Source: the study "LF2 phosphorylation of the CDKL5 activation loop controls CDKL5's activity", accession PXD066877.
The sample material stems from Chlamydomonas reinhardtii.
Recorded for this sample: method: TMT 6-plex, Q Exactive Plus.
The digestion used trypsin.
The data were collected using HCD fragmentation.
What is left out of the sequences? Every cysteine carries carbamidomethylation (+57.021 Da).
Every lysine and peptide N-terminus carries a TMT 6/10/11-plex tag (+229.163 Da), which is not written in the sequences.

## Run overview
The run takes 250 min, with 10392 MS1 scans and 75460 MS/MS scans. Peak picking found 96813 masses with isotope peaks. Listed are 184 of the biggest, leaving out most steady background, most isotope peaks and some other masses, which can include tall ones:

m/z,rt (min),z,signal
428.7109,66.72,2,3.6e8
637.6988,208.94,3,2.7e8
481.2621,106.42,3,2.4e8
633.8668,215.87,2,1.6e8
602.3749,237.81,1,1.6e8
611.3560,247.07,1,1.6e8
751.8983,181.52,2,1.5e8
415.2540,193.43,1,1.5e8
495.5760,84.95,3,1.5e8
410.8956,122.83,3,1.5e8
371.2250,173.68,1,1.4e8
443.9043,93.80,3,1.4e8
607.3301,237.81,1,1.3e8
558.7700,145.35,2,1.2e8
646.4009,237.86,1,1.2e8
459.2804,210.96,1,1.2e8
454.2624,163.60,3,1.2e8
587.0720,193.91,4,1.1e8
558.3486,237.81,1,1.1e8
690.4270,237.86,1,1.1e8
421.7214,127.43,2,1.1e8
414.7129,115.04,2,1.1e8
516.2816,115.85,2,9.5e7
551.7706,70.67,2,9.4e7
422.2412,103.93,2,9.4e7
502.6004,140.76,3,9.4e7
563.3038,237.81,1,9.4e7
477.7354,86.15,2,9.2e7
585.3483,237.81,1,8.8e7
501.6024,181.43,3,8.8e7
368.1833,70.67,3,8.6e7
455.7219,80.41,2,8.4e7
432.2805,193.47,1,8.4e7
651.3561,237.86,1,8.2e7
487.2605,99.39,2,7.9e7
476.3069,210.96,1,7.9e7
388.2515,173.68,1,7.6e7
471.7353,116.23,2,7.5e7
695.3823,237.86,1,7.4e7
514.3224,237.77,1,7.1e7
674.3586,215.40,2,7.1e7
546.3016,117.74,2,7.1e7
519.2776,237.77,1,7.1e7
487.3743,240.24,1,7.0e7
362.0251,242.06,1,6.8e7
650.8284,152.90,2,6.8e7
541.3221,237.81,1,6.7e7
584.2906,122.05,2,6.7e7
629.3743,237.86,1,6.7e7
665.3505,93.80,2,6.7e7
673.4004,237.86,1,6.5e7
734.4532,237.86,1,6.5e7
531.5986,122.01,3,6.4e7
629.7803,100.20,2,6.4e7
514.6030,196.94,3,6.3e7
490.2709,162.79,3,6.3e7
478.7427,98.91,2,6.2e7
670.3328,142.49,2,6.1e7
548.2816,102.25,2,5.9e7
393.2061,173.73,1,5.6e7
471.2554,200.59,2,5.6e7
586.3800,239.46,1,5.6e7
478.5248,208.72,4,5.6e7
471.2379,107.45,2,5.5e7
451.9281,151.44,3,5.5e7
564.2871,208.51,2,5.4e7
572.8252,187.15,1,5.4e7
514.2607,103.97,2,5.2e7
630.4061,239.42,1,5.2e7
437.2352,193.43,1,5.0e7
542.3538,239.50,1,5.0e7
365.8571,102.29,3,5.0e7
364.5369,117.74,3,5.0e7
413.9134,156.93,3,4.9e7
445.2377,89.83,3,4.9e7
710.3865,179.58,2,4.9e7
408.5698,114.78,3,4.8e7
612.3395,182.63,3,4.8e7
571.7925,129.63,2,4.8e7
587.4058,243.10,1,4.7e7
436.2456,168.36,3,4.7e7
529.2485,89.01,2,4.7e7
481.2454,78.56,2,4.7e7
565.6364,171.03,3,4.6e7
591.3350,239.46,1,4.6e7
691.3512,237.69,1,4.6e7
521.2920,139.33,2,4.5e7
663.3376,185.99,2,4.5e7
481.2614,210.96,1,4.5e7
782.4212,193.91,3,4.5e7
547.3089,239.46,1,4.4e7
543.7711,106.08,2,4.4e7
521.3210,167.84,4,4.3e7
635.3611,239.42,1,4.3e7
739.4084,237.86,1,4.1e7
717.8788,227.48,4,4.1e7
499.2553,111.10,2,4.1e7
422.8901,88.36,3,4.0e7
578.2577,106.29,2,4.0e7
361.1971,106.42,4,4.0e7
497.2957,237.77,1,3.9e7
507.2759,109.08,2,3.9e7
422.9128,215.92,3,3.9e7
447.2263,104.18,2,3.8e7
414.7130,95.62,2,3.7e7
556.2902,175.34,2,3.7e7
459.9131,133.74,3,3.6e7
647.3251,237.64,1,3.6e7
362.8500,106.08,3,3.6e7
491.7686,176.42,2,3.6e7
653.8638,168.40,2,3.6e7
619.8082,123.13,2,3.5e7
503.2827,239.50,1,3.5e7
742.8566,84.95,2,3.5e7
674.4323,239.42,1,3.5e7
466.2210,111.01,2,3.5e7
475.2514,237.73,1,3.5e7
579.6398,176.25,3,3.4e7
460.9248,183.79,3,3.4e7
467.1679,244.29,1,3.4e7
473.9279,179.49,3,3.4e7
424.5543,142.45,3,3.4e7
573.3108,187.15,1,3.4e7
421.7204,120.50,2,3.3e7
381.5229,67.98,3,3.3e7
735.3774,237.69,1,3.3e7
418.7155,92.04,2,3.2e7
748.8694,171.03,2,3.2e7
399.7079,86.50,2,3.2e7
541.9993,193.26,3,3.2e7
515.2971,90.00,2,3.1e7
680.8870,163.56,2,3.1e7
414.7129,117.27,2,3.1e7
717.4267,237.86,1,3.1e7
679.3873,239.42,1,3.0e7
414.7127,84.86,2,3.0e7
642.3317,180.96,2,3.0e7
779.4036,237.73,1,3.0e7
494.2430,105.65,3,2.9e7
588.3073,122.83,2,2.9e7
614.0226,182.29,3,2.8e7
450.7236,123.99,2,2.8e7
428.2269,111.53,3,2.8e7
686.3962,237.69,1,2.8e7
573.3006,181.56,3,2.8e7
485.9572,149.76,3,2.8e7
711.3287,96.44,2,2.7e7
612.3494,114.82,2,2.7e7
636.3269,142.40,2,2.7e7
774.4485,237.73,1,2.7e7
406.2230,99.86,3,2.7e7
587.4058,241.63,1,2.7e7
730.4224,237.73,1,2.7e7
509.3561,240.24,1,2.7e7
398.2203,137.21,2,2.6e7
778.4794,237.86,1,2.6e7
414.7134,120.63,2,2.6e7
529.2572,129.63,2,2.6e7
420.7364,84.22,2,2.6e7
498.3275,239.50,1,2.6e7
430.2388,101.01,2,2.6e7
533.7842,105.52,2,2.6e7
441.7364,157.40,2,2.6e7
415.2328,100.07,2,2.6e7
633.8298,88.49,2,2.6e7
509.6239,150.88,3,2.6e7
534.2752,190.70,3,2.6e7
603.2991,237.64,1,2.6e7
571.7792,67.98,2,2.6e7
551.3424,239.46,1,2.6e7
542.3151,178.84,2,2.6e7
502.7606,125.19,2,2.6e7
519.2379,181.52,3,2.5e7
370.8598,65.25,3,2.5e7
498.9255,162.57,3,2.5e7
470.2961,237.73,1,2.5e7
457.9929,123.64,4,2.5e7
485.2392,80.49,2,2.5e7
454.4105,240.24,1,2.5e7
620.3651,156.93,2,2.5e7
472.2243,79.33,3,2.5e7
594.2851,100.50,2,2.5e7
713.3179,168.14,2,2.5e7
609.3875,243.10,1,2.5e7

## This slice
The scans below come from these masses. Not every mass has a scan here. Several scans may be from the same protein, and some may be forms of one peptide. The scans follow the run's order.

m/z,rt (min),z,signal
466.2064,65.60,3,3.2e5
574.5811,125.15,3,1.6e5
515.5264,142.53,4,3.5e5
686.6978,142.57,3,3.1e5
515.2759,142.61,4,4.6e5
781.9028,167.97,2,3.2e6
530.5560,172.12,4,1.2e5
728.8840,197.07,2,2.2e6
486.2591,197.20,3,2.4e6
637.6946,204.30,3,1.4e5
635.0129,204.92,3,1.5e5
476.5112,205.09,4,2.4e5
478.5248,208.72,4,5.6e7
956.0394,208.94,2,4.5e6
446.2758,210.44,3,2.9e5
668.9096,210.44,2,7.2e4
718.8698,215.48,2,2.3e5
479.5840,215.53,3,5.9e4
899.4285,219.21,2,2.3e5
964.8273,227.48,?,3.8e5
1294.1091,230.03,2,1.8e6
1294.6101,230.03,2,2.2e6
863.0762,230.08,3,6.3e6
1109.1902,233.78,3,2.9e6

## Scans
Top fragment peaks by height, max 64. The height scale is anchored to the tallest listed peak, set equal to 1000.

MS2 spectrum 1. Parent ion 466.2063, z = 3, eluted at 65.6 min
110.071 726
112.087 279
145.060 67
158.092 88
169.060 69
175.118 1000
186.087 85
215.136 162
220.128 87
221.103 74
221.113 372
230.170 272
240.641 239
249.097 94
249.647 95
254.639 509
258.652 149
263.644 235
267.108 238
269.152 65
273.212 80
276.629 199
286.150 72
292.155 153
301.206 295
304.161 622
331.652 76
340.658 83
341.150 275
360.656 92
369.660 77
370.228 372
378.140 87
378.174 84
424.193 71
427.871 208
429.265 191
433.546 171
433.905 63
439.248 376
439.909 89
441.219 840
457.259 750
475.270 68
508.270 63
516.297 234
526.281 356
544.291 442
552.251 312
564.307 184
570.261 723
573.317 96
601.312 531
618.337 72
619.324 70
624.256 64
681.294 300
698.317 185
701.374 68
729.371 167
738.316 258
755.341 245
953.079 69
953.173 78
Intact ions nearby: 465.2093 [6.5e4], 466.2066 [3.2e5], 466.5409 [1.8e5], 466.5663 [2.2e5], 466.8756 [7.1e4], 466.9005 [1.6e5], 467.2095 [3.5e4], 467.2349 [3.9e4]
Putative peptide: AS(+79.97)SSGQEHER (more likely than not, 75%) or ASSS(+79.97)GQEHER (less likely, 20%)
These differ only in where the modification sits.
Protein: F-box domain-containing protein (CHLRE_16g665700v5, A8JF78)
Ions assigned, taking the likeliest candidate: immonium H = 110.071, immonium R-NH3 = 112.087, internal SG = 145.060, y1-NH3 = 158.092, y1 = 175.118, internal GQ = 186.087, y3++ = 221.113, cleaved tag = 230.170, internal EH-H2O = 249.097, internal EH = 267.108, a1 = 273.212, y4-H2O++ = 276.629, y2-H2O = 286.150, b1 = 301.206, y2 = 304.161, y5-H2O++ = 340.658, y5-NH3++ = 341.150, y6-NH3++ = 369.660, b2-H3PO4 = 370.228, y6++ = 378.174, y3-NH3 = 424.193, p-H3PO4+++ = 433.546, y3 = 441.219, b3-H3PO4 = 457.259, b4-H3PO4 = 544.291, y4-H2O = 552.251, y4 = 570.261, b5-H3PO4 = 601.312, b4-H2O = 624.256, y5 = 698.317, b6-H3PO4 = 729.371, y6-NH3 = 738.316, y6 = 755.341

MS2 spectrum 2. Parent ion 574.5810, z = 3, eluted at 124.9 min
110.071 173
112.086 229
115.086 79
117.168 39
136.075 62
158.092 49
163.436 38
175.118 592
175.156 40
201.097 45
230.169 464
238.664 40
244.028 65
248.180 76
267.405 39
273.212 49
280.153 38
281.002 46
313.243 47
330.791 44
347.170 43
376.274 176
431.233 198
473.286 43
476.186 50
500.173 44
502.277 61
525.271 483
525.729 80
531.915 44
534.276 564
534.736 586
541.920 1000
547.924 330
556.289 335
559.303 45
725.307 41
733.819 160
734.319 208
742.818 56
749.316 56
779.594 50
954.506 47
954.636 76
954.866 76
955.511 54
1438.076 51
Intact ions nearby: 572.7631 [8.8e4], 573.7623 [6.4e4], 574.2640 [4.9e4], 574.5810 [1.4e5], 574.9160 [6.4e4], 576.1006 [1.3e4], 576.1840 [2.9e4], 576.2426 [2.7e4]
Putative peptide: unidentified

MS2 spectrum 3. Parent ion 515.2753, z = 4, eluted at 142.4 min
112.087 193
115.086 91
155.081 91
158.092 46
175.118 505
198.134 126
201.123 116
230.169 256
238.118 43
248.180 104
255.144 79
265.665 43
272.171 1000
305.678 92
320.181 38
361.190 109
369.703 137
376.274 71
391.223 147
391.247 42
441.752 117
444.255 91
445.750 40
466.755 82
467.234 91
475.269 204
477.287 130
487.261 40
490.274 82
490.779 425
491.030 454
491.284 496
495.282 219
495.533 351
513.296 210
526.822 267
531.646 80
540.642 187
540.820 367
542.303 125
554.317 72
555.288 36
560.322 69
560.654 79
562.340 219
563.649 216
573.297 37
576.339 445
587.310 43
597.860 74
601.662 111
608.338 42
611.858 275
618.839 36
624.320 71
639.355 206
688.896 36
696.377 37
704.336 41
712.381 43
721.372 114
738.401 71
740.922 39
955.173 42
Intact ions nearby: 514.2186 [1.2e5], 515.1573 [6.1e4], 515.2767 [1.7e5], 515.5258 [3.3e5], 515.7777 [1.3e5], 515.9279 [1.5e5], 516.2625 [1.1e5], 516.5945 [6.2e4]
Putative peptide: GSRPPGTVVAAPGSRS(+79.97)PR (highly likely, 95%)
Protein: Ion transport domain-containing protein (CHLRE_16g667451v5, A0A2K3CUJ3)
Ions assigned: immonium R-NH3 = 112.087, internal PG = 155.081, y1-NH3 = 158.092, y1 = 175.118, internal TV = 201.123, cleaved tag = 230.169, y2-NH3 = 255.144, b3++ = 265.665, y2 = 272.171, b4-NH3++ = 305.678, y7-H3PO4++ = 369.703, b7++ = 441.752, y10-H3PO4++ = 490.274, p-H3PO4++++ = 490.779, p-H3PO4++++ isotope = 491.030, b8++ = 491.284, b3-NH3 = 513.296, b15+++ = 540.642, b9++ = 540.820, b10++ = 576.339, b11++ = 611.858, y13-H3PO4++ = 618.839, b13++ = 688.896, y7-H3PO4 = 738.401

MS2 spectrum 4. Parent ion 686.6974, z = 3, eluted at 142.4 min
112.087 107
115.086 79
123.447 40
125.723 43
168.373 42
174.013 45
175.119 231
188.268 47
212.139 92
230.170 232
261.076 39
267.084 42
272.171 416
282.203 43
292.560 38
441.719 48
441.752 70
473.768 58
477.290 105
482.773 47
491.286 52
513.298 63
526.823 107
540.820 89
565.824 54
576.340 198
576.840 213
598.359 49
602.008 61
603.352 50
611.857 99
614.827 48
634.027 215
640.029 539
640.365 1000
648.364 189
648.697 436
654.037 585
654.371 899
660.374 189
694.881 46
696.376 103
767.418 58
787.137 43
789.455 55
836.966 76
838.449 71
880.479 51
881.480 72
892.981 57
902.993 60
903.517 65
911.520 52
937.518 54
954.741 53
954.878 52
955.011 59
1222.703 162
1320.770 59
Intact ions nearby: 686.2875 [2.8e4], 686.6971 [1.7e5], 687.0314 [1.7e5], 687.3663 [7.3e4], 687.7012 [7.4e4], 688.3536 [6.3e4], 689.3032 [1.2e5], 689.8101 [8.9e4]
Same neutral mass as scan 3, in a different charge state and at about the same time. Shared peaks include that scan's b7++, b8++, b9++, b10++, b11++, y1 and y2.
Putative peptide: GSRPPGTVVAAPGSRS(+79.97)PR (highly likely, 85%)
Protein: Ion transport domain-containing protein (CHLRE_16g667451v5, A0A2K3CUJ3)
Ions assigned: immonium R-NH3 = 112.087, y1 = 175.119, cleaved tag = 230.170, y2 = 272.171, b7++ = 441.752, b8-NH3++ = 482.773, b8++ = 491.286, b3-NH3 = 513.298, b9++ = 540.820, b10++ = 576.340, b10++ isotope = 576.840, b11++ = 611.857, p-H3PO4+++ = 654.037, p-H3PO4+++ isotope = 654.371, y9-H3PO4 = 880.479, b11 = 1222.703

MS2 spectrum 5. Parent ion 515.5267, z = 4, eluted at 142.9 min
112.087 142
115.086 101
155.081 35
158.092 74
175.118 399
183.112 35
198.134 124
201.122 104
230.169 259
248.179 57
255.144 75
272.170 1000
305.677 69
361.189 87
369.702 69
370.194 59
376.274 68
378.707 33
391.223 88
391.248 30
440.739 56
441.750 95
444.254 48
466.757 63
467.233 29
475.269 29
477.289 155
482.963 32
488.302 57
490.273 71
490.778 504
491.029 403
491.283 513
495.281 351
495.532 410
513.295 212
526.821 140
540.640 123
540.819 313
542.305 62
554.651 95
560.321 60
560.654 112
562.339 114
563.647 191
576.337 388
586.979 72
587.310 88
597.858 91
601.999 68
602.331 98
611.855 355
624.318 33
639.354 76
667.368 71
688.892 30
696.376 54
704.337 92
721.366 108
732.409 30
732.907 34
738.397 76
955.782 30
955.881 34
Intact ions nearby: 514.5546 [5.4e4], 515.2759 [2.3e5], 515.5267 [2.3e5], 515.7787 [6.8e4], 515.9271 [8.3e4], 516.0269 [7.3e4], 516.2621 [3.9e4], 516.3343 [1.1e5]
Putative peptide: GSRPPGTVVAAPGSRS(+79.97)PR as its M+1 isotope (highly likely, 95%)
Protein: Ion transport domain-containing protein (CHLRE_16g667451v5, A0A2K3CUJ3)
Ions assigned: immonium R-NH3 = 112.087, internal PG = 155.081, y1-NH3 = 158.092, y1 = 175.118, internal TV-H2O = 183.112, internal TV = 201.122, cleaved tag = 230.169, y2-NH3 = 255.144, y2 = 272.170, b4-NH3++ = 305.677, y7-H3PO4++ = 369.702, b6++ = 391.223, y9-H3PO4++ = 440.739, b7++ = 441.750, y10-H3PO4++ = 490.273, p-H3PO4++++ = 490.778, p-H3PO4++++ isotope = 491.029, b8++ = 491.283, b3-NH3 = 513.295, b15+++ = 540.640, b9++ = 540.819, b10++ = 576.337, b11++ = 611.855, y14-H3PO4++ = 667.368, b13++ = 688.892, b14++ = 732.409, b14++ isotope = 732.907, y7-H3PO4 = 738.397

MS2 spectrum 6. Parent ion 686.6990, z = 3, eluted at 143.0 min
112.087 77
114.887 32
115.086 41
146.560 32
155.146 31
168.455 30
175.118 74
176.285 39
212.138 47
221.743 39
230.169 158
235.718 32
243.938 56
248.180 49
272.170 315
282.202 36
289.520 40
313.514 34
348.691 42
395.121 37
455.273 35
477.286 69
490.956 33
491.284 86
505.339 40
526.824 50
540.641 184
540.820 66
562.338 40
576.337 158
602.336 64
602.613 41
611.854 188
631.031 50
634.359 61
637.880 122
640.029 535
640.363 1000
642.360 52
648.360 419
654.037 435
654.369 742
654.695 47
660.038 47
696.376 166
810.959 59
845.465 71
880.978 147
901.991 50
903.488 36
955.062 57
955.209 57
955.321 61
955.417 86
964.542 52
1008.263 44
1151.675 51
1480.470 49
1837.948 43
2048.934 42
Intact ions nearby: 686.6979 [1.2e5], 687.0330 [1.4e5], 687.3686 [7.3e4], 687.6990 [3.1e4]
The same neutral mass as scan 3, in a different charge state. Recurring here: scan 3's b8++, b9++, b10++, b11++, y1 and y2.
Putative peptide: GSRPPGTVVAAPGSRS(+79.97)PR (more likely than not, 80%) or GSRPPGTVVAAPGS(+79.97)RSPR (less likely, 10%)
These differ only in where the modification sits.
Protein: Ion transport domain-containing protein (CHLRE_16g667451v5, A0A2K3CUJ3)
Ions assigned, taking the likeliest candidate: immonium R-NH3 = 112.087, y1 = 175.118, cleaved tag = 230.169, y2 = 272.170, b8++ = 491.284, b9++ = 540.820, b10++ = 576.337, b11++ = 611.854, p-H3PO4+++ = 654.037, p-H3PO4+++ isotope = 654.369, b8-NH3 = 964.542, b10 = 1151.675

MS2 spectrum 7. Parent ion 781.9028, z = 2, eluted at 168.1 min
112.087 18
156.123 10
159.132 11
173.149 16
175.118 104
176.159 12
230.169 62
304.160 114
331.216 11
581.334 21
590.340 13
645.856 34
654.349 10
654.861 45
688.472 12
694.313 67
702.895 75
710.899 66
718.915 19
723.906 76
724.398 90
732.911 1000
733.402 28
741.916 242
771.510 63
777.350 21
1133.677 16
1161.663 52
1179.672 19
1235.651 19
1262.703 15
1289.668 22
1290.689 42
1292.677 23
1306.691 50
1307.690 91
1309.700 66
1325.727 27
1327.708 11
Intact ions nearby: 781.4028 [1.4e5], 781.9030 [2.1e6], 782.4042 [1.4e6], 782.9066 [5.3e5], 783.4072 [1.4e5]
Putative peptide: TKT(+79.97)GGFEER (almost certain, 99%)
Protein: Parkin-co-regulated gene product (PACRG, B1B601)
Ions assigned: immonium R-NH3 = 112.087, y1 = 175.118, cleaved tag = 230.169, y2 = 304.160, b1 = 331.216, b7-H3PO4++ = 581.334, b8-H3PO4++ = 645.856, b2 = 688.472, y6 = 694.313, p-H3PO4++ = 732.911, b3-H3PO4 = 771.510, y7-H3PO4 = 777.350, b7-H3PO4 = 1161.663

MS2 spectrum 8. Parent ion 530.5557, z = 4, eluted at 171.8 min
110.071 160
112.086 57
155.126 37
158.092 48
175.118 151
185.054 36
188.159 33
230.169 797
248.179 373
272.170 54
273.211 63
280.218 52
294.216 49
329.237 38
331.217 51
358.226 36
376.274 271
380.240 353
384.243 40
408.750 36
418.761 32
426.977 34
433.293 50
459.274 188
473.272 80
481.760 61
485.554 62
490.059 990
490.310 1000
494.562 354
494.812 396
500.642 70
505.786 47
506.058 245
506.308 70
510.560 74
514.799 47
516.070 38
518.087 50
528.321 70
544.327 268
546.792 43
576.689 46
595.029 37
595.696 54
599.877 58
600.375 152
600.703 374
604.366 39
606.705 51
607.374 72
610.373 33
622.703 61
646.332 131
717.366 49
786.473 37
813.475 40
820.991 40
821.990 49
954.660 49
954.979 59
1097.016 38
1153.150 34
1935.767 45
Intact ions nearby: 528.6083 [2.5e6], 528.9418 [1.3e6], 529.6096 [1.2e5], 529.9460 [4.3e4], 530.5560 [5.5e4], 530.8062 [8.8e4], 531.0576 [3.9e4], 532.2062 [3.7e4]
Putative peptide: KGDGEM(+15.99)IKT(+79.97)K (more likely than not, 65%)
Protein: Parkin-co-regulated gene product (PACRG, B1B601), if the peptide is right
Ions assigned: cleaved tag = 230.169, b1++ = 294.216, y1 = 376.274, b3++ = 380.240, b4++ = 408.750, b5++ = 473.272, p-H3PO4++++ = 506.058, p-H3PO4++++ isotope = 506.308, b6++ = 546.792

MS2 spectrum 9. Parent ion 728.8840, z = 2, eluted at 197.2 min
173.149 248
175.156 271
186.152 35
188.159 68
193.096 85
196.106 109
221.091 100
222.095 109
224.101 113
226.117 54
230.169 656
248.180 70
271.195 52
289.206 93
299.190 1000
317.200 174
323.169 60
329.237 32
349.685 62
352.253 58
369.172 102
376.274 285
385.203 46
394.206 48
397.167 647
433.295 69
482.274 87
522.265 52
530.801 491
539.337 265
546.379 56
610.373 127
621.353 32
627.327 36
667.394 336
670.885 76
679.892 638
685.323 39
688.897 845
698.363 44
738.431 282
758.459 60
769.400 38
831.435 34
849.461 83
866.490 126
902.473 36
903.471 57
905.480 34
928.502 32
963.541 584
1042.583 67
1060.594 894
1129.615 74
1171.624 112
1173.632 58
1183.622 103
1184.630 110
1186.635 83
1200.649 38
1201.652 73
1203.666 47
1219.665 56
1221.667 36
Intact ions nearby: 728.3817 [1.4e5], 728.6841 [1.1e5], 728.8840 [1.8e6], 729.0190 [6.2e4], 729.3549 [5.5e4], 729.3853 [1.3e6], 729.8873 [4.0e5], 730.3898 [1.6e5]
Putative peptide: S(+79.97)PPQAGAYK (almost certain, 99%)
Protein: Parkin-co-regulated gene product (PACRG, B1B601)
Ions assigned: internal PQ = 226.117, cleaved tag = 230.169, internal PPQ = 323.169, a1 = 369.172, y1 = 376.274, internal PPQA = 394.206, b1 = 397.167, y7++ = 482.274, internal PPQAGA = 522.265, y8++ = 530.801, y2 = 539.337, y3 = 610.373, b4-H3PO4 = 621.353, y4 = 667.394, p-H3PO4++ = 679.892, y5 = 738.431, y6-NH3 = 849.461, y6 = 866.490, y7 = 963.541, y8 = 1060.594

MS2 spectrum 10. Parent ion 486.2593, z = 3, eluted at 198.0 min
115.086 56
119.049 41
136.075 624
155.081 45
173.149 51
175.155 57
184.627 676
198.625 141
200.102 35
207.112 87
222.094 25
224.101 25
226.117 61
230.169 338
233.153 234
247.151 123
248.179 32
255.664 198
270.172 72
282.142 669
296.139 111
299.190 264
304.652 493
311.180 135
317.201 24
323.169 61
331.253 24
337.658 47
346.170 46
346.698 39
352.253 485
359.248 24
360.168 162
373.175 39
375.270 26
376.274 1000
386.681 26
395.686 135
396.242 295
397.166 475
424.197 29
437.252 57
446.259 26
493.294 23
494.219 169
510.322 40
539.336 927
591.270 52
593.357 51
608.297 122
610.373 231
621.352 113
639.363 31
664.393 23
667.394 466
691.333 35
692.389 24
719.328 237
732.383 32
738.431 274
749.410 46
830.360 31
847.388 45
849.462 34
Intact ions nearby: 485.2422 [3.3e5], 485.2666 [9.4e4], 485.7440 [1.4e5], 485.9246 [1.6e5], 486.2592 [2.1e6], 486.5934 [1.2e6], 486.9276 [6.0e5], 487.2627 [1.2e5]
The same neutral mass as scan 9, in a different charge state. The peaks in common include scan 9's b1, y1, y2, y3, y4 and y5.
Putative peptide: S(+79.97)PPQAGAYK (almost certain, 99%)
Protein: Parkin-co-regulated gene product (PACRG, B1B601)
Ions assigned: immonium Y = 136.075, internal QA = 200.102, internal PQ = 226.117, cleaved tag = 230.169, y2++ = 270.172, internal PPQ = 323.169, y1-NH3 = 359.248, y1 = 376.274, b2-H3PO4 = 396.242, b1 = 397.166, b3-H3PO4 = 493.294, b2 = 494.219, y2 = 539.336, b3 = 591.270, y3 = 610.373, b4-H3PO4 = 621.352, y4 = 667.394, a4 = 691.333, b5-H3PO4 = 692.389, b4 = 719.328, y5 = 738.431, b6-H3PO4 = 749.410, b6-NH3 = 830.360, b6 = 847.388, y6-NH3 = 849.462

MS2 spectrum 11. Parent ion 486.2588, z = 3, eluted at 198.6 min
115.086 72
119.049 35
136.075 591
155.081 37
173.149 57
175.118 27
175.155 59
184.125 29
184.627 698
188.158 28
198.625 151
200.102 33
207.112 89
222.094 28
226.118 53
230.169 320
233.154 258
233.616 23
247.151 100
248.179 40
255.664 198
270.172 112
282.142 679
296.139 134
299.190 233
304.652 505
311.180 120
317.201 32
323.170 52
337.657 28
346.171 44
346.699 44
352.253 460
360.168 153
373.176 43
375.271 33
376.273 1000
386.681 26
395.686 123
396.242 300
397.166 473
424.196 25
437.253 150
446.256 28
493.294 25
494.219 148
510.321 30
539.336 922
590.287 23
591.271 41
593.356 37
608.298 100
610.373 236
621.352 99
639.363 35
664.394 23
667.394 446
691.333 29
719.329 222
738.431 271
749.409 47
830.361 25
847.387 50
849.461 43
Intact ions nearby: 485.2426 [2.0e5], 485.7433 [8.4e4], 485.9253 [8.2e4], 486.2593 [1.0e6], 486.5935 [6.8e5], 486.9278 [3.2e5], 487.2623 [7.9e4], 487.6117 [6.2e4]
Same neutral mass as scan 9, in a different charge state. Recurring here: that scan's b1, y1, y2, y3, y4 and y5.
Putative peptide: S(+79.97)PPQAGAYK (almost certain, 99%)
Protein: Parkin-co-regulated gene product (PACRG, B1B601)
Ions assigned: immonium Y = 136.075, internal QA = 200.102, internal PQ = 226.118, cleaved tag = 230.169, y2++ = 270.172, internal PPQ = 323.170, y1 = 376.273, b2-H3PO4 = 396.242, b1 = 397.166, b3-H3PO4 = 493.294, b2 = 494.219, y2 = 539.336, b3 = 591.271, y3 = 610.373, b4-H3PO4 = 621.352, y4 = 667.394, a4 = 691.333, b4 = 719.329, y5 = 738.431, b6-H3PO4 = 749.409, b6-NH3 = 830.361, b6 = 847.387, y6-NH3 = 849.461

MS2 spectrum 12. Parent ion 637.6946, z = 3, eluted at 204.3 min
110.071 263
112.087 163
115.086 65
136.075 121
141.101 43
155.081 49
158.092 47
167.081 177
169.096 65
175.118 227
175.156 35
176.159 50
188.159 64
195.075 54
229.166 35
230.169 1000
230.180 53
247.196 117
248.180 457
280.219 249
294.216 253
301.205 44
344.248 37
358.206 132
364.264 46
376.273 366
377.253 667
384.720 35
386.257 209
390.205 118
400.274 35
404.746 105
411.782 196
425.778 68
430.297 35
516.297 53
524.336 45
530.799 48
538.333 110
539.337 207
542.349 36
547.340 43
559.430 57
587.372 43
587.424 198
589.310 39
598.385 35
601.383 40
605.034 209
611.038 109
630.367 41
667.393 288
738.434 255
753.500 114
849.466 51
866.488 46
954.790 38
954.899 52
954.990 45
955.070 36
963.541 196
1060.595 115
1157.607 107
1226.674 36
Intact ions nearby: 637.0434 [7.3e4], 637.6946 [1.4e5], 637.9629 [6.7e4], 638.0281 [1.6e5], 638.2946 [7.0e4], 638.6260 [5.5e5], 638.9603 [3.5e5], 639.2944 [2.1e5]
Against scan 10, this peptide measures about 454.31 Da heavier. The peaks in common include scan 10's y1, y2, y4 and y5.
Putative peptide: KPS(+79.97)PPQAGAYK (almost certain, 99%)
Protein: Parkin-co-regulated gene product (PACRG, B1B601)
Ions assigned: immonium Y = 136.075, cleaved tag = 230.169, b1++ = 294.216, y1 = 376.273, b3-H3PO4++ = 377.253, b4-H3PO4++ = 425.778, y8++ = 530.799, b6-H3PO4++ = 538.333, y2 = 539.337, a1 = 559.430, b1 = 587.424, p-H3PO4+++ = 605.034, y4 = 667.393, y5 = 738.434, b3-H3PO4 = 753.500, y6-NH3 = 849.466, y6 = 866.488, y7 = 963.541, y8 = 1060.595

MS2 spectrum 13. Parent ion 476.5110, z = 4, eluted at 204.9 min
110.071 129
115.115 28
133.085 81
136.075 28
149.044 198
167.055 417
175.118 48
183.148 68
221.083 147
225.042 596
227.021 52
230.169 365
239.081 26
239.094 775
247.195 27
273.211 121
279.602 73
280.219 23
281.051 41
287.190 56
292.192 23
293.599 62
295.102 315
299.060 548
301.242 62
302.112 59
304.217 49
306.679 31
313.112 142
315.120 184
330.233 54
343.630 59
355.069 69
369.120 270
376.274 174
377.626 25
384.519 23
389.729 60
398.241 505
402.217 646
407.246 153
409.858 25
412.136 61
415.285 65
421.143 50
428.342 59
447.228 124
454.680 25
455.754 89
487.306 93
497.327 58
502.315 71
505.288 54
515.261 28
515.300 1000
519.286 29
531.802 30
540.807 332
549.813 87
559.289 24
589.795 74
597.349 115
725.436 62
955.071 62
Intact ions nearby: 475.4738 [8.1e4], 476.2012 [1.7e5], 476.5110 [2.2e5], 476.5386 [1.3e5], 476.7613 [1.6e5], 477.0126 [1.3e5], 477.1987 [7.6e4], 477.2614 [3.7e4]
Putative peptide: GDLPIAVDHRGS(+79.97)K (almost certain, 99%)
Protein: Parkin-co-regulated gene product (PACRG, B1B601)
Ions assigned: immonium H = 110.071, cleaved tag = 230.169, b1 = 287.190, y1 = 376.274, y5-H3PO4++ = 398.241, b2 = 402.217, y5++ = 447.228, y6-H3PO4++ = 455.754, a3 = 487.306, y3-H3PO4 = 502.315, y7-H3PO4++ = 505.288, b3 = 515.300, y8-H3PO4++ = 540.807, y8++ = 589.795, y9-H3PO4++ = 597.349, b5 = 725.436

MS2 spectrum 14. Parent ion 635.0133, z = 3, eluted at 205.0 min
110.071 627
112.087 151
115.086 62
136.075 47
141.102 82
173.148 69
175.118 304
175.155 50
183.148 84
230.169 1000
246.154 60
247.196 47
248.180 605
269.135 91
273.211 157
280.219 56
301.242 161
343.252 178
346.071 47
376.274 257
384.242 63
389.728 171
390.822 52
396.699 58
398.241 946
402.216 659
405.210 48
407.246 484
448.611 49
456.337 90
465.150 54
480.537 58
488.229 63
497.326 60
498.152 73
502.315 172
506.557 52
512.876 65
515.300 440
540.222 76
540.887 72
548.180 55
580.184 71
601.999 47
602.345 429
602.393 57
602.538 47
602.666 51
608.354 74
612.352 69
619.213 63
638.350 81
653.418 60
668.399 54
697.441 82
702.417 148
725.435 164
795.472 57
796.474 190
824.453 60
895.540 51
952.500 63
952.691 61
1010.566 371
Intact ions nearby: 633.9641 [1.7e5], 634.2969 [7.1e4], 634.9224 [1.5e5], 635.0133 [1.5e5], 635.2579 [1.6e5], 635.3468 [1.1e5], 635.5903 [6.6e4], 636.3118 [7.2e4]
The same neutral mass as scan 13, in a different charge state and at about the same time. The peaks in common include scan 13's b2, b3, b5 and y1.
Putative peptide: GDLPIAVDHRGS(+79.97)K (almost certain, 99%)
Protein: Parkin-co-regulated gene product (PACRG, B1B601)
Ions assigned: immonium H = 110.071, immonium R-NH3 = 112.087, cleaved tag = 230.169, y1 = 376.274, y5-H3PO4++ = 398.241, b2 = 402.216, y3-H3PO4 = 502.315, b3 = 515.300, p-H3PO4+++ = 602.345, b4 = 612.352, a5 = 697.441, y11-H3PO4++ = 702.417, b5 = 725.435, y5-H3PO4 = 795.472, b6 = 796.474, b7 = 895.540, b8 = 1010.566

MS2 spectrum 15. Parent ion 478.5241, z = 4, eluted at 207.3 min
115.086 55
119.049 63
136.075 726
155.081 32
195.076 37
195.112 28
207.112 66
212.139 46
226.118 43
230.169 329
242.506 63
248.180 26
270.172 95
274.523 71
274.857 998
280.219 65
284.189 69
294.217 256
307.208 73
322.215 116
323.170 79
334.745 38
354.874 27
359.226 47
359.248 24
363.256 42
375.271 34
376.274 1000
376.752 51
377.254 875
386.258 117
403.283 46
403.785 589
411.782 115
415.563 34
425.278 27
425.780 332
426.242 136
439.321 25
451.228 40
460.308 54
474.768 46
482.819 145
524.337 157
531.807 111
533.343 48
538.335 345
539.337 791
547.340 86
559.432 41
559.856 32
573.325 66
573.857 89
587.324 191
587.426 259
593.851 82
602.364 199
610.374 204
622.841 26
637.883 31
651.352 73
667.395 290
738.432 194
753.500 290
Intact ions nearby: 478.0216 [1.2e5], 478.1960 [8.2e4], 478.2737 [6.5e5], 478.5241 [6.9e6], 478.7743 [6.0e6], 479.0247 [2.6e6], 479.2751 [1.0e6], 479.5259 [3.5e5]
Same neutral mass as scan 12, in a different charge state, but 3 min later. The peaks in common include scan 12's b1, b1++, y1, y2, y4 and y5.
Putative peptide: KPS(+79.97)PPQAGAYK (almost certain, 99%)
Protein: Parkin-co-regulated gene product (PACRG, B1B601)
Ions assigned: immonium Y = 136.075, internal PP = 195.112, internal PQ = 226.118, cleaved tag = 230.169, y2++ = 270.172, b1++ = 294.217, internal PPQ = 323.170, y1-NH3 = 359.248, y1 = 376.274, b3-H3PO4++ = 377.254, b4-H3PO4++ = 425.780, b3++ = 426.242, internal PPQAG = 451.228, b4++ = 474.768, b6-H3PO4++ = 538.335, y2 = 539.337, a1 = 559.432, b7-H3PO4++ = 573.857, b6++ = 587.324, b1 = 587.426, b8-H3PO4++ = 602.364, y3 = 610.374, b7++ = 622.841, b9-H3PO4++ = 637.883, b8++ = 651.352, y4 = 667.395, y5 = 738.432, b3-H3PO4 = 753.500

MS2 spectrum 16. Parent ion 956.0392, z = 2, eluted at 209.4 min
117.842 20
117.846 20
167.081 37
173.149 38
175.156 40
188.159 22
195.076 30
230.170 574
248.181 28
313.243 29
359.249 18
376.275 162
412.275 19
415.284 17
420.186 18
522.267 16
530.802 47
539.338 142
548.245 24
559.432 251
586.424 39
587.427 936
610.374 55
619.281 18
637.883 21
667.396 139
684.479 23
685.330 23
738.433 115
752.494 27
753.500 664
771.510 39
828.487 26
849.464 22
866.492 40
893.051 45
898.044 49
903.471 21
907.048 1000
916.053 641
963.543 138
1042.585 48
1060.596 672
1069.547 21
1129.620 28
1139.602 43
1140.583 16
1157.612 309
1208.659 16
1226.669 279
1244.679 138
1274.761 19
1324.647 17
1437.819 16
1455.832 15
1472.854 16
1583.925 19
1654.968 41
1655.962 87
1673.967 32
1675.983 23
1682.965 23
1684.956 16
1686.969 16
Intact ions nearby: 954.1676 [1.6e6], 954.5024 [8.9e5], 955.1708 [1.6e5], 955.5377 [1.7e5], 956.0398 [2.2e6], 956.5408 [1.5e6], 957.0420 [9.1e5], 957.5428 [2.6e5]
Same neutral mass as scan 12, at another charge, but 5 min later. The peaks in common include scan 12's y1, y2, y4, y5, y6, y7, y8 and y8++.
Putative peptide: KPS(+79.97)PPQAGAYK (almost certain, 99%)
Protein: Parkin-co-regulated gene product (PACRG, B1B601)
Ions assigned: cleaved tag = 230.170, y1-NH3 = 359.249, y1 = 376.275, internal PPQAGA = 522.267, y8++ = 530.802, y2 = 539.338, a1 = 559.432, b1 = 587.427, y3 = 610.374, b9-H3PO4++ = 637.883, y4 = 667.396, b2 = 684.479, y5 = 738.433, b3-H3PO4 = 753.500, y6-NH3 = 849.464, y6 = 866.492, p-H3PO4++ = 907.048, y7 = 963.543, y8 = 1060.596, y9-H3PO4 = 1129.620, b7-H2O = 1226.669, b7 = 1244.679, b9-H3PO4 = 1274.761, y10 = 1324.647, b10-H3PO4 = 1437.819

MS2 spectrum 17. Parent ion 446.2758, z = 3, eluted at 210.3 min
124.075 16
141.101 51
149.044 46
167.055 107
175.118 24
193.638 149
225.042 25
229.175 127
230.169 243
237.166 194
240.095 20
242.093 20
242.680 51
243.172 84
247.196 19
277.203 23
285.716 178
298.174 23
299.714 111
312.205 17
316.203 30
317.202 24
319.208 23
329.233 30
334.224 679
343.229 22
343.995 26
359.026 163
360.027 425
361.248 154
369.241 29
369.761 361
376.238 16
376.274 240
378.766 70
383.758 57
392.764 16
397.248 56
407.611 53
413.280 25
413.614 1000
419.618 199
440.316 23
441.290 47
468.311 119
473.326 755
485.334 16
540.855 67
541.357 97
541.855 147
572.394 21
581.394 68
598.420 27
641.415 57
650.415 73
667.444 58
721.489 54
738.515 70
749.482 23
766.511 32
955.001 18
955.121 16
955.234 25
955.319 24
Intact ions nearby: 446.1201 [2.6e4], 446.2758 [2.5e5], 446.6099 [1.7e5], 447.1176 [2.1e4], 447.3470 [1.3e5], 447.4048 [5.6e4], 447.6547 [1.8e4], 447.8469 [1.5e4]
Putative peptide: RVIS(+79.97)VPK (almost certain, 99%)
Protein: Dynein-1-alpha heavy chain, flagellar inner arm I1 complex (DHC1, Q9SMH3)
Ions assigned: b1++ = 193.638, cleaved tag = 230.169, y2++ = 237.166, b2++ = 243.172, b3++ = 299.714, b4-H3PO4++ = 334.224, y1 = 376.274, b5-H3PO4++ = 383.758, p-H3PO4+++ = 413.614, b2-NH3 = 468.311, y2 = 473.326, b2 = 485.334, y3 = 572.394, b3-NH3 = 581.394, b3 = 598.420, y4-H3PO4 = 641.415, b4-H3PO4 = 667.444, b5-H3PO4 = 766.511

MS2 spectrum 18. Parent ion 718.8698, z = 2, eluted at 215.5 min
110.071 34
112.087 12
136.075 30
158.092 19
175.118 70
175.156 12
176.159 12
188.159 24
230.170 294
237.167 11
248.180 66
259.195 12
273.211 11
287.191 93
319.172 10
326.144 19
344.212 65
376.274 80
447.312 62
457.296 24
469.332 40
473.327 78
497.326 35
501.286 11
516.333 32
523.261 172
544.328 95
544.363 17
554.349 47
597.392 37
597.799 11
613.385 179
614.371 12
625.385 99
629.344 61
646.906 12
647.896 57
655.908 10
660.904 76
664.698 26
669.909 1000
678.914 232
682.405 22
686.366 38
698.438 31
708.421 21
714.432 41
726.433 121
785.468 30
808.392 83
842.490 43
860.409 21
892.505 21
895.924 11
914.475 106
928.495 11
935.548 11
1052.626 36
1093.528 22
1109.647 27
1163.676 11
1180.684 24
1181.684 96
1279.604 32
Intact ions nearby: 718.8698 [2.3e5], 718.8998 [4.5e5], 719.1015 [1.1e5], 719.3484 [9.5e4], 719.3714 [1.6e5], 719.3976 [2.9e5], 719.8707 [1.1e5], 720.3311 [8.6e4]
Putative peptide: NLGDGIDYGQR (almost certain, 99%)
Protein: Parkin-co-regulated gene product (PACRG, B1B601)
Ions assigned: immonium R-NH3 = 112.087, immonium Y = 136.075, y1-NH3 = 158.092, y1 = 175.118, cleaved tag = 230.170, b1 = 344.212, b2 = 457.296, y4 = 523.261, b4 = 629.344, b5 = 686.366, y7 = 808.392, b7 = 914.475, y10 = 1093.528

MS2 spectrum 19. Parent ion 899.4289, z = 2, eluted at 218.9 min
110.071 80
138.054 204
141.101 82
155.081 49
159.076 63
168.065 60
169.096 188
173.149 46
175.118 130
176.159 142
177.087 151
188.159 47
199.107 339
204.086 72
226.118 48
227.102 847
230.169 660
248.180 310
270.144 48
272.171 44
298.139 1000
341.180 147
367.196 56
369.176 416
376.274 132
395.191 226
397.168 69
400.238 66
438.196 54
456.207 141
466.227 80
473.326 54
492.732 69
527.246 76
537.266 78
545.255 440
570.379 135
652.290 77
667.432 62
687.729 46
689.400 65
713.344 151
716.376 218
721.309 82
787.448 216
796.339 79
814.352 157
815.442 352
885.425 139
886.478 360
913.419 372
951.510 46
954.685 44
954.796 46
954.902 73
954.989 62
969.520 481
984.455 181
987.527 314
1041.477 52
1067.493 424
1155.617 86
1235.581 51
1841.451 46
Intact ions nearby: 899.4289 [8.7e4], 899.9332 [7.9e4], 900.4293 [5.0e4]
Putative peptide: S(+79.97)TATSGVATPAPEAASA (about even, 60%) or ST(+79.97)ATSGVATPAPEAASA (less likely, 20%) or STAT(+79.97)SGVATPAPEAASA (less likely, 15%)
These differ only in where the modification sits.
Protein: serine--tRNA ligase (CHLRE_03g189400v5, A8IRT6)
Ions assigned, taking the likeliest candidate: y2-H2O = 159.076, y2 = 177.087, cleaved tag = 230.169, internal ATP = 270.144, internal APE = 298.139, internal ATPA = 341.180, internal TPAP = 367.196, a1 = 369.176, internal PAPE = 395.191, b1 = 397.168, b2-H3PO4 = 400.238, internal PEAAS = 456.207, internal PAPEA = 466.227, y6-H2O = 527.246, internal PAPEAA = 537.266, y6 = 545.255, b4-H2O = 652.290, y8 = 713.344, b6-H3PO4 = 716.376, b6-H2O = 796.339, b6 = 814.352, b7-H3PO4 = 815.442, y10 = 885.425, b8-H3PO4 = 886.478, b7 = 913.419, b8 = 984.455, b9-H3PO4 = 987.527, b9-H2O = 1067.493, b11-H3PO4 = 1155.617, b11-H2O = 1235.581

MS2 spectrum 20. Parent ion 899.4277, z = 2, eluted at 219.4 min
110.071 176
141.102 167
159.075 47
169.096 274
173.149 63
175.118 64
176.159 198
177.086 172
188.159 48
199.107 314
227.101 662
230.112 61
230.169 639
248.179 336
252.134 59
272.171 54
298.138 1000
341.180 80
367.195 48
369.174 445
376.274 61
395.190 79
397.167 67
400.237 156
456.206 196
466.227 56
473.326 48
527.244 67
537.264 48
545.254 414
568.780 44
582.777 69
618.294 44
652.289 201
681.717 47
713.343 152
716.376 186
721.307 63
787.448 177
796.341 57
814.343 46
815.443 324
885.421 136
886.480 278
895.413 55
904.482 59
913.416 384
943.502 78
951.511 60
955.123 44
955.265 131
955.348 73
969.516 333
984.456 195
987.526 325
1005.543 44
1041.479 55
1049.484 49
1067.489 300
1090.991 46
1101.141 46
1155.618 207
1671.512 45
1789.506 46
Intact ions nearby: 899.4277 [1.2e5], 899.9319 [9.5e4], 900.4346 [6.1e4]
Putative peptide: S(+79.97)TATSGVATPAPEAASA (more likely than not, 75%) or ST(+79.97)ATSGVATPAPEAASA (less likely, 15%)
These differ only in where the modification sits.
Protein: serine--tRNA ligase (CHLRE_03g189400v5, A8IRT6)
Ions assigned, taking the likeliest candidate: internal PA-CO = 141.102, y2-H2O = 159.075, internal PA = 169.096, y2 = 177.086, internal TP = 199.107, internal PE = 227.101, y3-H2O = 230.112, cleaved tag = 230.169, internal APE = 298.138, internal ATPA = 341.180, internal TPAP = 367.195, a1 = 369.174, internal PAPE = 395.190, b1 = 397.167, b2-H3PO4 = 400.237, internal PEAAS = 456.206, internal PAPEA = 466.227, y6-H2O = 527.244, internal PAPEAA = 537.264, y6 = 545.254, b4-H2O = 652.289, y8 = 713.343, b6-H3PO4 = 716.376, b6-H2O = 796.341, b6 = 814.343, b7-H3PO4 = 815.443, y10 = 885.421, b8-H3PO4 = 886.480, b7-H2O = 895.413, b7 = 913.416, b8 = 984.456, b9-H3PO4 = 987.526, b9-H2O = 1067.489, b11-H3PO4 = 1155.618

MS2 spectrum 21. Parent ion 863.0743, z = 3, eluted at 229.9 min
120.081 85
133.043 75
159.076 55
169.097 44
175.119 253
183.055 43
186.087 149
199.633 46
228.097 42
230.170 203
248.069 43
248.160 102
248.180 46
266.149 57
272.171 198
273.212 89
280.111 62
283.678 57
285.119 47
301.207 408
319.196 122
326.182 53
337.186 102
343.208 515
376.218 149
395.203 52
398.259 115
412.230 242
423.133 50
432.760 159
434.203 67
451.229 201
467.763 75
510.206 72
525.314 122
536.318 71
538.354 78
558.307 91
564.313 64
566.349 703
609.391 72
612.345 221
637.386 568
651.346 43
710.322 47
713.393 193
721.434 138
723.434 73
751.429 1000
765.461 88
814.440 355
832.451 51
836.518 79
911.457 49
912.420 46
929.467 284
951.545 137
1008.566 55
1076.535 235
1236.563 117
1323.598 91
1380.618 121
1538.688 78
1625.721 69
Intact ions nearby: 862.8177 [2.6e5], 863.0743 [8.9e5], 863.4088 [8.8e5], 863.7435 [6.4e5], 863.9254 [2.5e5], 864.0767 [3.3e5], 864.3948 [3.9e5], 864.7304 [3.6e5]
Putative peptide: APPAANLSGTGSCFDTTSLS(+79.97)PAR (almost certain, 99%)
Protein: Parkin-co-regulated gene product (PACRG, B1B601)
Ions assigned: immonium F = 120.081, immonium C(cam) = 133.043, internal GT = 159.076, internal PA = 169.097, y1 = 175.119, internal AN = 186.087, cleaved tag = 230.170, internal SC = 248.069, internal PPA = 266.149, a1 = 273.212, b1 = 301.207, y3-NH3 = 326.182, internal PPAA = 337.186, y3 = 343.208, b2 = 398.259, y4-H3PO4 = 412.230, internal CFD = 423.133, internal PPAAN = 451.229, y4 = 510.206, y5-H3PO4 = 525.314, a4 = 538.354, internal PPAANL = 564.313, b4 = 566.349, a5 = 609.391, y6-H3PO4 = 612.345, b5 = 637.386, y6 = 710.322, y7-H3PO4 = 713.393, a6 = 723.434, b6 = 751.429, y8-H3PO4 = 814.440, y8 = 912.420, y9-H3PO4 = 929.467, b8 = 951.545, b9 = 1008.566, y10-H3PO4 = 1076.535, y11-H3PO4 = 1236.563, y12-H3PO4 = 1323.598, y13-H3PO4 = 1380.618, y15-H3PO4 = 1538.688, y16-H3PO4 = 1625.721

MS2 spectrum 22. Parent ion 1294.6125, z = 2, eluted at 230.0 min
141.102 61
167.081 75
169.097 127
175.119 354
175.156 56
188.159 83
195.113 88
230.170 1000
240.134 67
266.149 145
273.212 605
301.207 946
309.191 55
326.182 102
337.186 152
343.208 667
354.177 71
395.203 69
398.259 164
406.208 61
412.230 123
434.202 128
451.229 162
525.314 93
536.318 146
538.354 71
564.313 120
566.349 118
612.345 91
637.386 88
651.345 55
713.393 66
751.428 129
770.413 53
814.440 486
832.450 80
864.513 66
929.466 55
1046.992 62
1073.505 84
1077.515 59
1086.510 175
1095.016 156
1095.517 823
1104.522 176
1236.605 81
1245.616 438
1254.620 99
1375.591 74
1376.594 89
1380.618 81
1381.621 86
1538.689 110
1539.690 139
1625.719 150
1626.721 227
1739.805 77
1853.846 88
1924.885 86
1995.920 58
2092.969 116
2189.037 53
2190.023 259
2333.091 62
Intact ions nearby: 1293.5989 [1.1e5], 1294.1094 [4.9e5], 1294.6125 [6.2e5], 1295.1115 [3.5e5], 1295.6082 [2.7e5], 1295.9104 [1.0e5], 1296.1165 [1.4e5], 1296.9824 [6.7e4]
Putative peptide: APPAANLSGTGSCFDTTSLS(+79.97)PAR as its M+1 isotope (almost certain, 99%)
Protein: Parkin-co-regulated gene product (PACRG, B1B601)
Ions assigned: internal PA-CO = 141.102, internal PA = 169.097, y1 = 175.119, internal PP = 195.113, cleaved tag = 230.170, internal PAA = 240.134, internal PPA = 266.149, a1 = 273.212, b1 = 301.207, y3-NH3 = 326.182, internal PPAA = 337.186, y3 = 343.208, internal PAAN = 354.177, b2 = 398.259, y4-H3PO4 = 412.230, internal PPAAN = 451.229, y5-H3PO4 = 525.314, a4 = 538.354, internal PPAANL = 564.313, b4 = 566.349, y6-H3PO4 = 612.345, b5 = 637.386, y7-H3PO4 = 713.393, b6 = 751.428, y8-H3PO4 = 814.440, b7 = 864.513, y9-H3PO4 = 929.466, y22-H3PO4++ = 1095.016, y22-H3PO4++ isotope = 1095.517, y13-H3PO4 = 1380.618, y13-H3PO4 isotope = 1381.621, y15-H3PO4 = 1538.689, y15-H3PO4 isotope = 1539.690, y16-H3PO4 = 1625.719, y16-H3PO4 isotope = 1626.721, y22-H3PO4 = 2189.037, y22-H3PO4 isotope = 2190.023

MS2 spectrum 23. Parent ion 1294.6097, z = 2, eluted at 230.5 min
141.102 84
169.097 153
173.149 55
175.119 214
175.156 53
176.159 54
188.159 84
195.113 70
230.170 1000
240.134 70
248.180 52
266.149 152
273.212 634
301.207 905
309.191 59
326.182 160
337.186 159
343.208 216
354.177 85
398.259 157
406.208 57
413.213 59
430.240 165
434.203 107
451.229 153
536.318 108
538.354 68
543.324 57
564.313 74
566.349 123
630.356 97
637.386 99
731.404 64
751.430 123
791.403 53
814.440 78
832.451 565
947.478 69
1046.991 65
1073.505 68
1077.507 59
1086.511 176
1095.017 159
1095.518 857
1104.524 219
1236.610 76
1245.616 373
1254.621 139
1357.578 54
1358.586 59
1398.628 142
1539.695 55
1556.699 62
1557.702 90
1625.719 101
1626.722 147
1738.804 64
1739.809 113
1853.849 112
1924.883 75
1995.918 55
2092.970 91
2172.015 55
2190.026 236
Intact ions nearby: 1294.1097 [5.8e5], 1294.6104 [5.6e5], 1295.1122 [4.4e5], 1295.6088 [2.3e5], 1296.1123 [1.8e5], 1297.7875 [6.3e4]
Putative peptide: APPAANLS(+79.97)GTGSCFDTTSLSPAR as its M+1 isotope (highly likely, 95%)
Protein: Parkin-co-regulated gene product (PACRG, B1B601)
Ions assigned: internal PA-CO = 141.102, internal PA = 169.097, y1 = 175.119, internal PP = 195.113, cleaved tag = 230.170, internal PAA = 240.134, internal PPA = 266.149, a1 = 273.212, b1 = 301.207, y3-NH3 = 326.182, internal PPAA = 337.186, y3 = 343.208, internal PAAN = 354.177, b2 = 398.259, y4-NH3 = 413.213, y4 = 430.240, internal PPAAN = 451.229, a4 = 538.354, y5 = 543.324, internal PPAANL = 564.313, b4 = 566.349, y6 = 630.356, b5 = 637.386, y7 = 731.404, b6 = 751.430, y8-H2O = 814.440, y8 = 832.451, y9 = 947.478, y22-H3PO4++ = 1095.017, y22-H3PO4++ isotope = 1095.518, y13 = 1398.628, y15 = 1556.699, y15 isotope = 1557.702, y16-H3PO4 = 1625.719, y16-H3PO4 isotope = 1626.722, y17-H3PO4 = 1738.804, y17-H3PO4 isotope = 1739.809

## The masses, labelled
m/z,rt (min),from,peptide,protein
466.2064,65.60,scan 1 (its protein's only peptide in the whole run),AS(+79.97)SSGQEHER (site uncertain),F-box domain-containing protein (A8JF78) (rests on one peptide)
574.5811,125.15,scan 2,unknown,-
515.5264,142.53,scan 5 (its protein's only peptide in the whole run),GSRPPGTVVAAPGSRS(+79.97)PR as its M+1 isotope,Ion transport domain-containing protein (A0A2K3CUJ3) (rests on one peptide)
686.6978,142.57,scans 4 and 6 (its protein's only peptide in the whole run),GSRPPGTVVAAPGSRS(+79.97)PR,Ion transport domain-containing protein (A0A2K3CUJ3) (rests on one peptide)
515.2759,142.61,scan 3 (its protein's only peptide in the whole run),GSRPPGTVVAAPGSRS(+79.97)PR,Ion transport domain-containing protein (A0A2K3CUJ3) (rests on one peptide)
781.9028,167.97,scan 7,TKT(+79.97)GGFEER,PACRG
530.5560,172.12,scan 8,KGDGEM(+15.99)IKT(+79.97)K (uncertain),"PACRG, if the peptide is right"
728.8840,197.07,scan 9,S(+79.97)PPQAGAYK,PACRG
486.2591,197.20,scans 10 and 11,S(+79.97)PPQAGAYK,PACRG
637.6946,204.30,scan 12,KPS(+79.97)PPQAGAYK,PACRG
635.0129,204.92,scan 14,GDLPIAVDHRGS(+79.97)K,PACRG
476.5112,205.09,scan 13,GDLPIAVDHRGS(+79.97)K,PACRG
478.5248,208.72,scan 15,KPS(+79.97)PPQAGAYK,PACRG
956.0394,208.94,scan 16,KPS(+79.97)PPQAGAYK,PACRG
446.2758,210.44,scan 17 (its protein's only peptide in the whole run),RVIS(+79.97)VPK,DHC1 (rests on one peptide)
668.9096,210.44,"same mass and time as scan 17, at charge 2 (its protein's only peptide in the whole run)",RVIS(+79.97)VPK,DHC1 (rests on one peptide)
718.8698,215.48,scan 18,NLGDGIDYGQR,PACRG
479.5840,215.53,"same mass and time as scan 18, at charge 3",NLGDGIDYGQR,PACRG
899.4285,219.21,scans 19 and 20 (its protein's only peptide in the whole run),S(+79.97)TATSGVATPAPEAASA (site uncertain),serine--tRNA ligase (A8IRT6) (rests on one peptide)
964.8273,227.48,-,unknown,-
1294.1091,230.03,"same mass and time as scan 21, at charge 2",APPAANLSGTGSCFDTTSLS(+79.97)PAR,PACRG
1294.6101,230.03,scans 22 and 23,APPAANLSGTGSCFDTTSLS(+79.97)PAR as its M+1 isotope,PACRG
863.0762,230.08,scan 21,APPAANLSGTGSCFDTTSLS(+79.97)PAR,PACRG
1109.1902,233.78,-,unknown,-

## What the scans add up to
- Scans 7, 9, 10, 11, 12, 13, 14, 15, 16, 18, 21, 22 and 23: 6 peptides of Parkin-co-regulated gene product (PACRG, B1B601). These scans cover residues 23-45, 92-111, 128-140 and 255-265 of its 307 residues. Scan 8 may belong here too.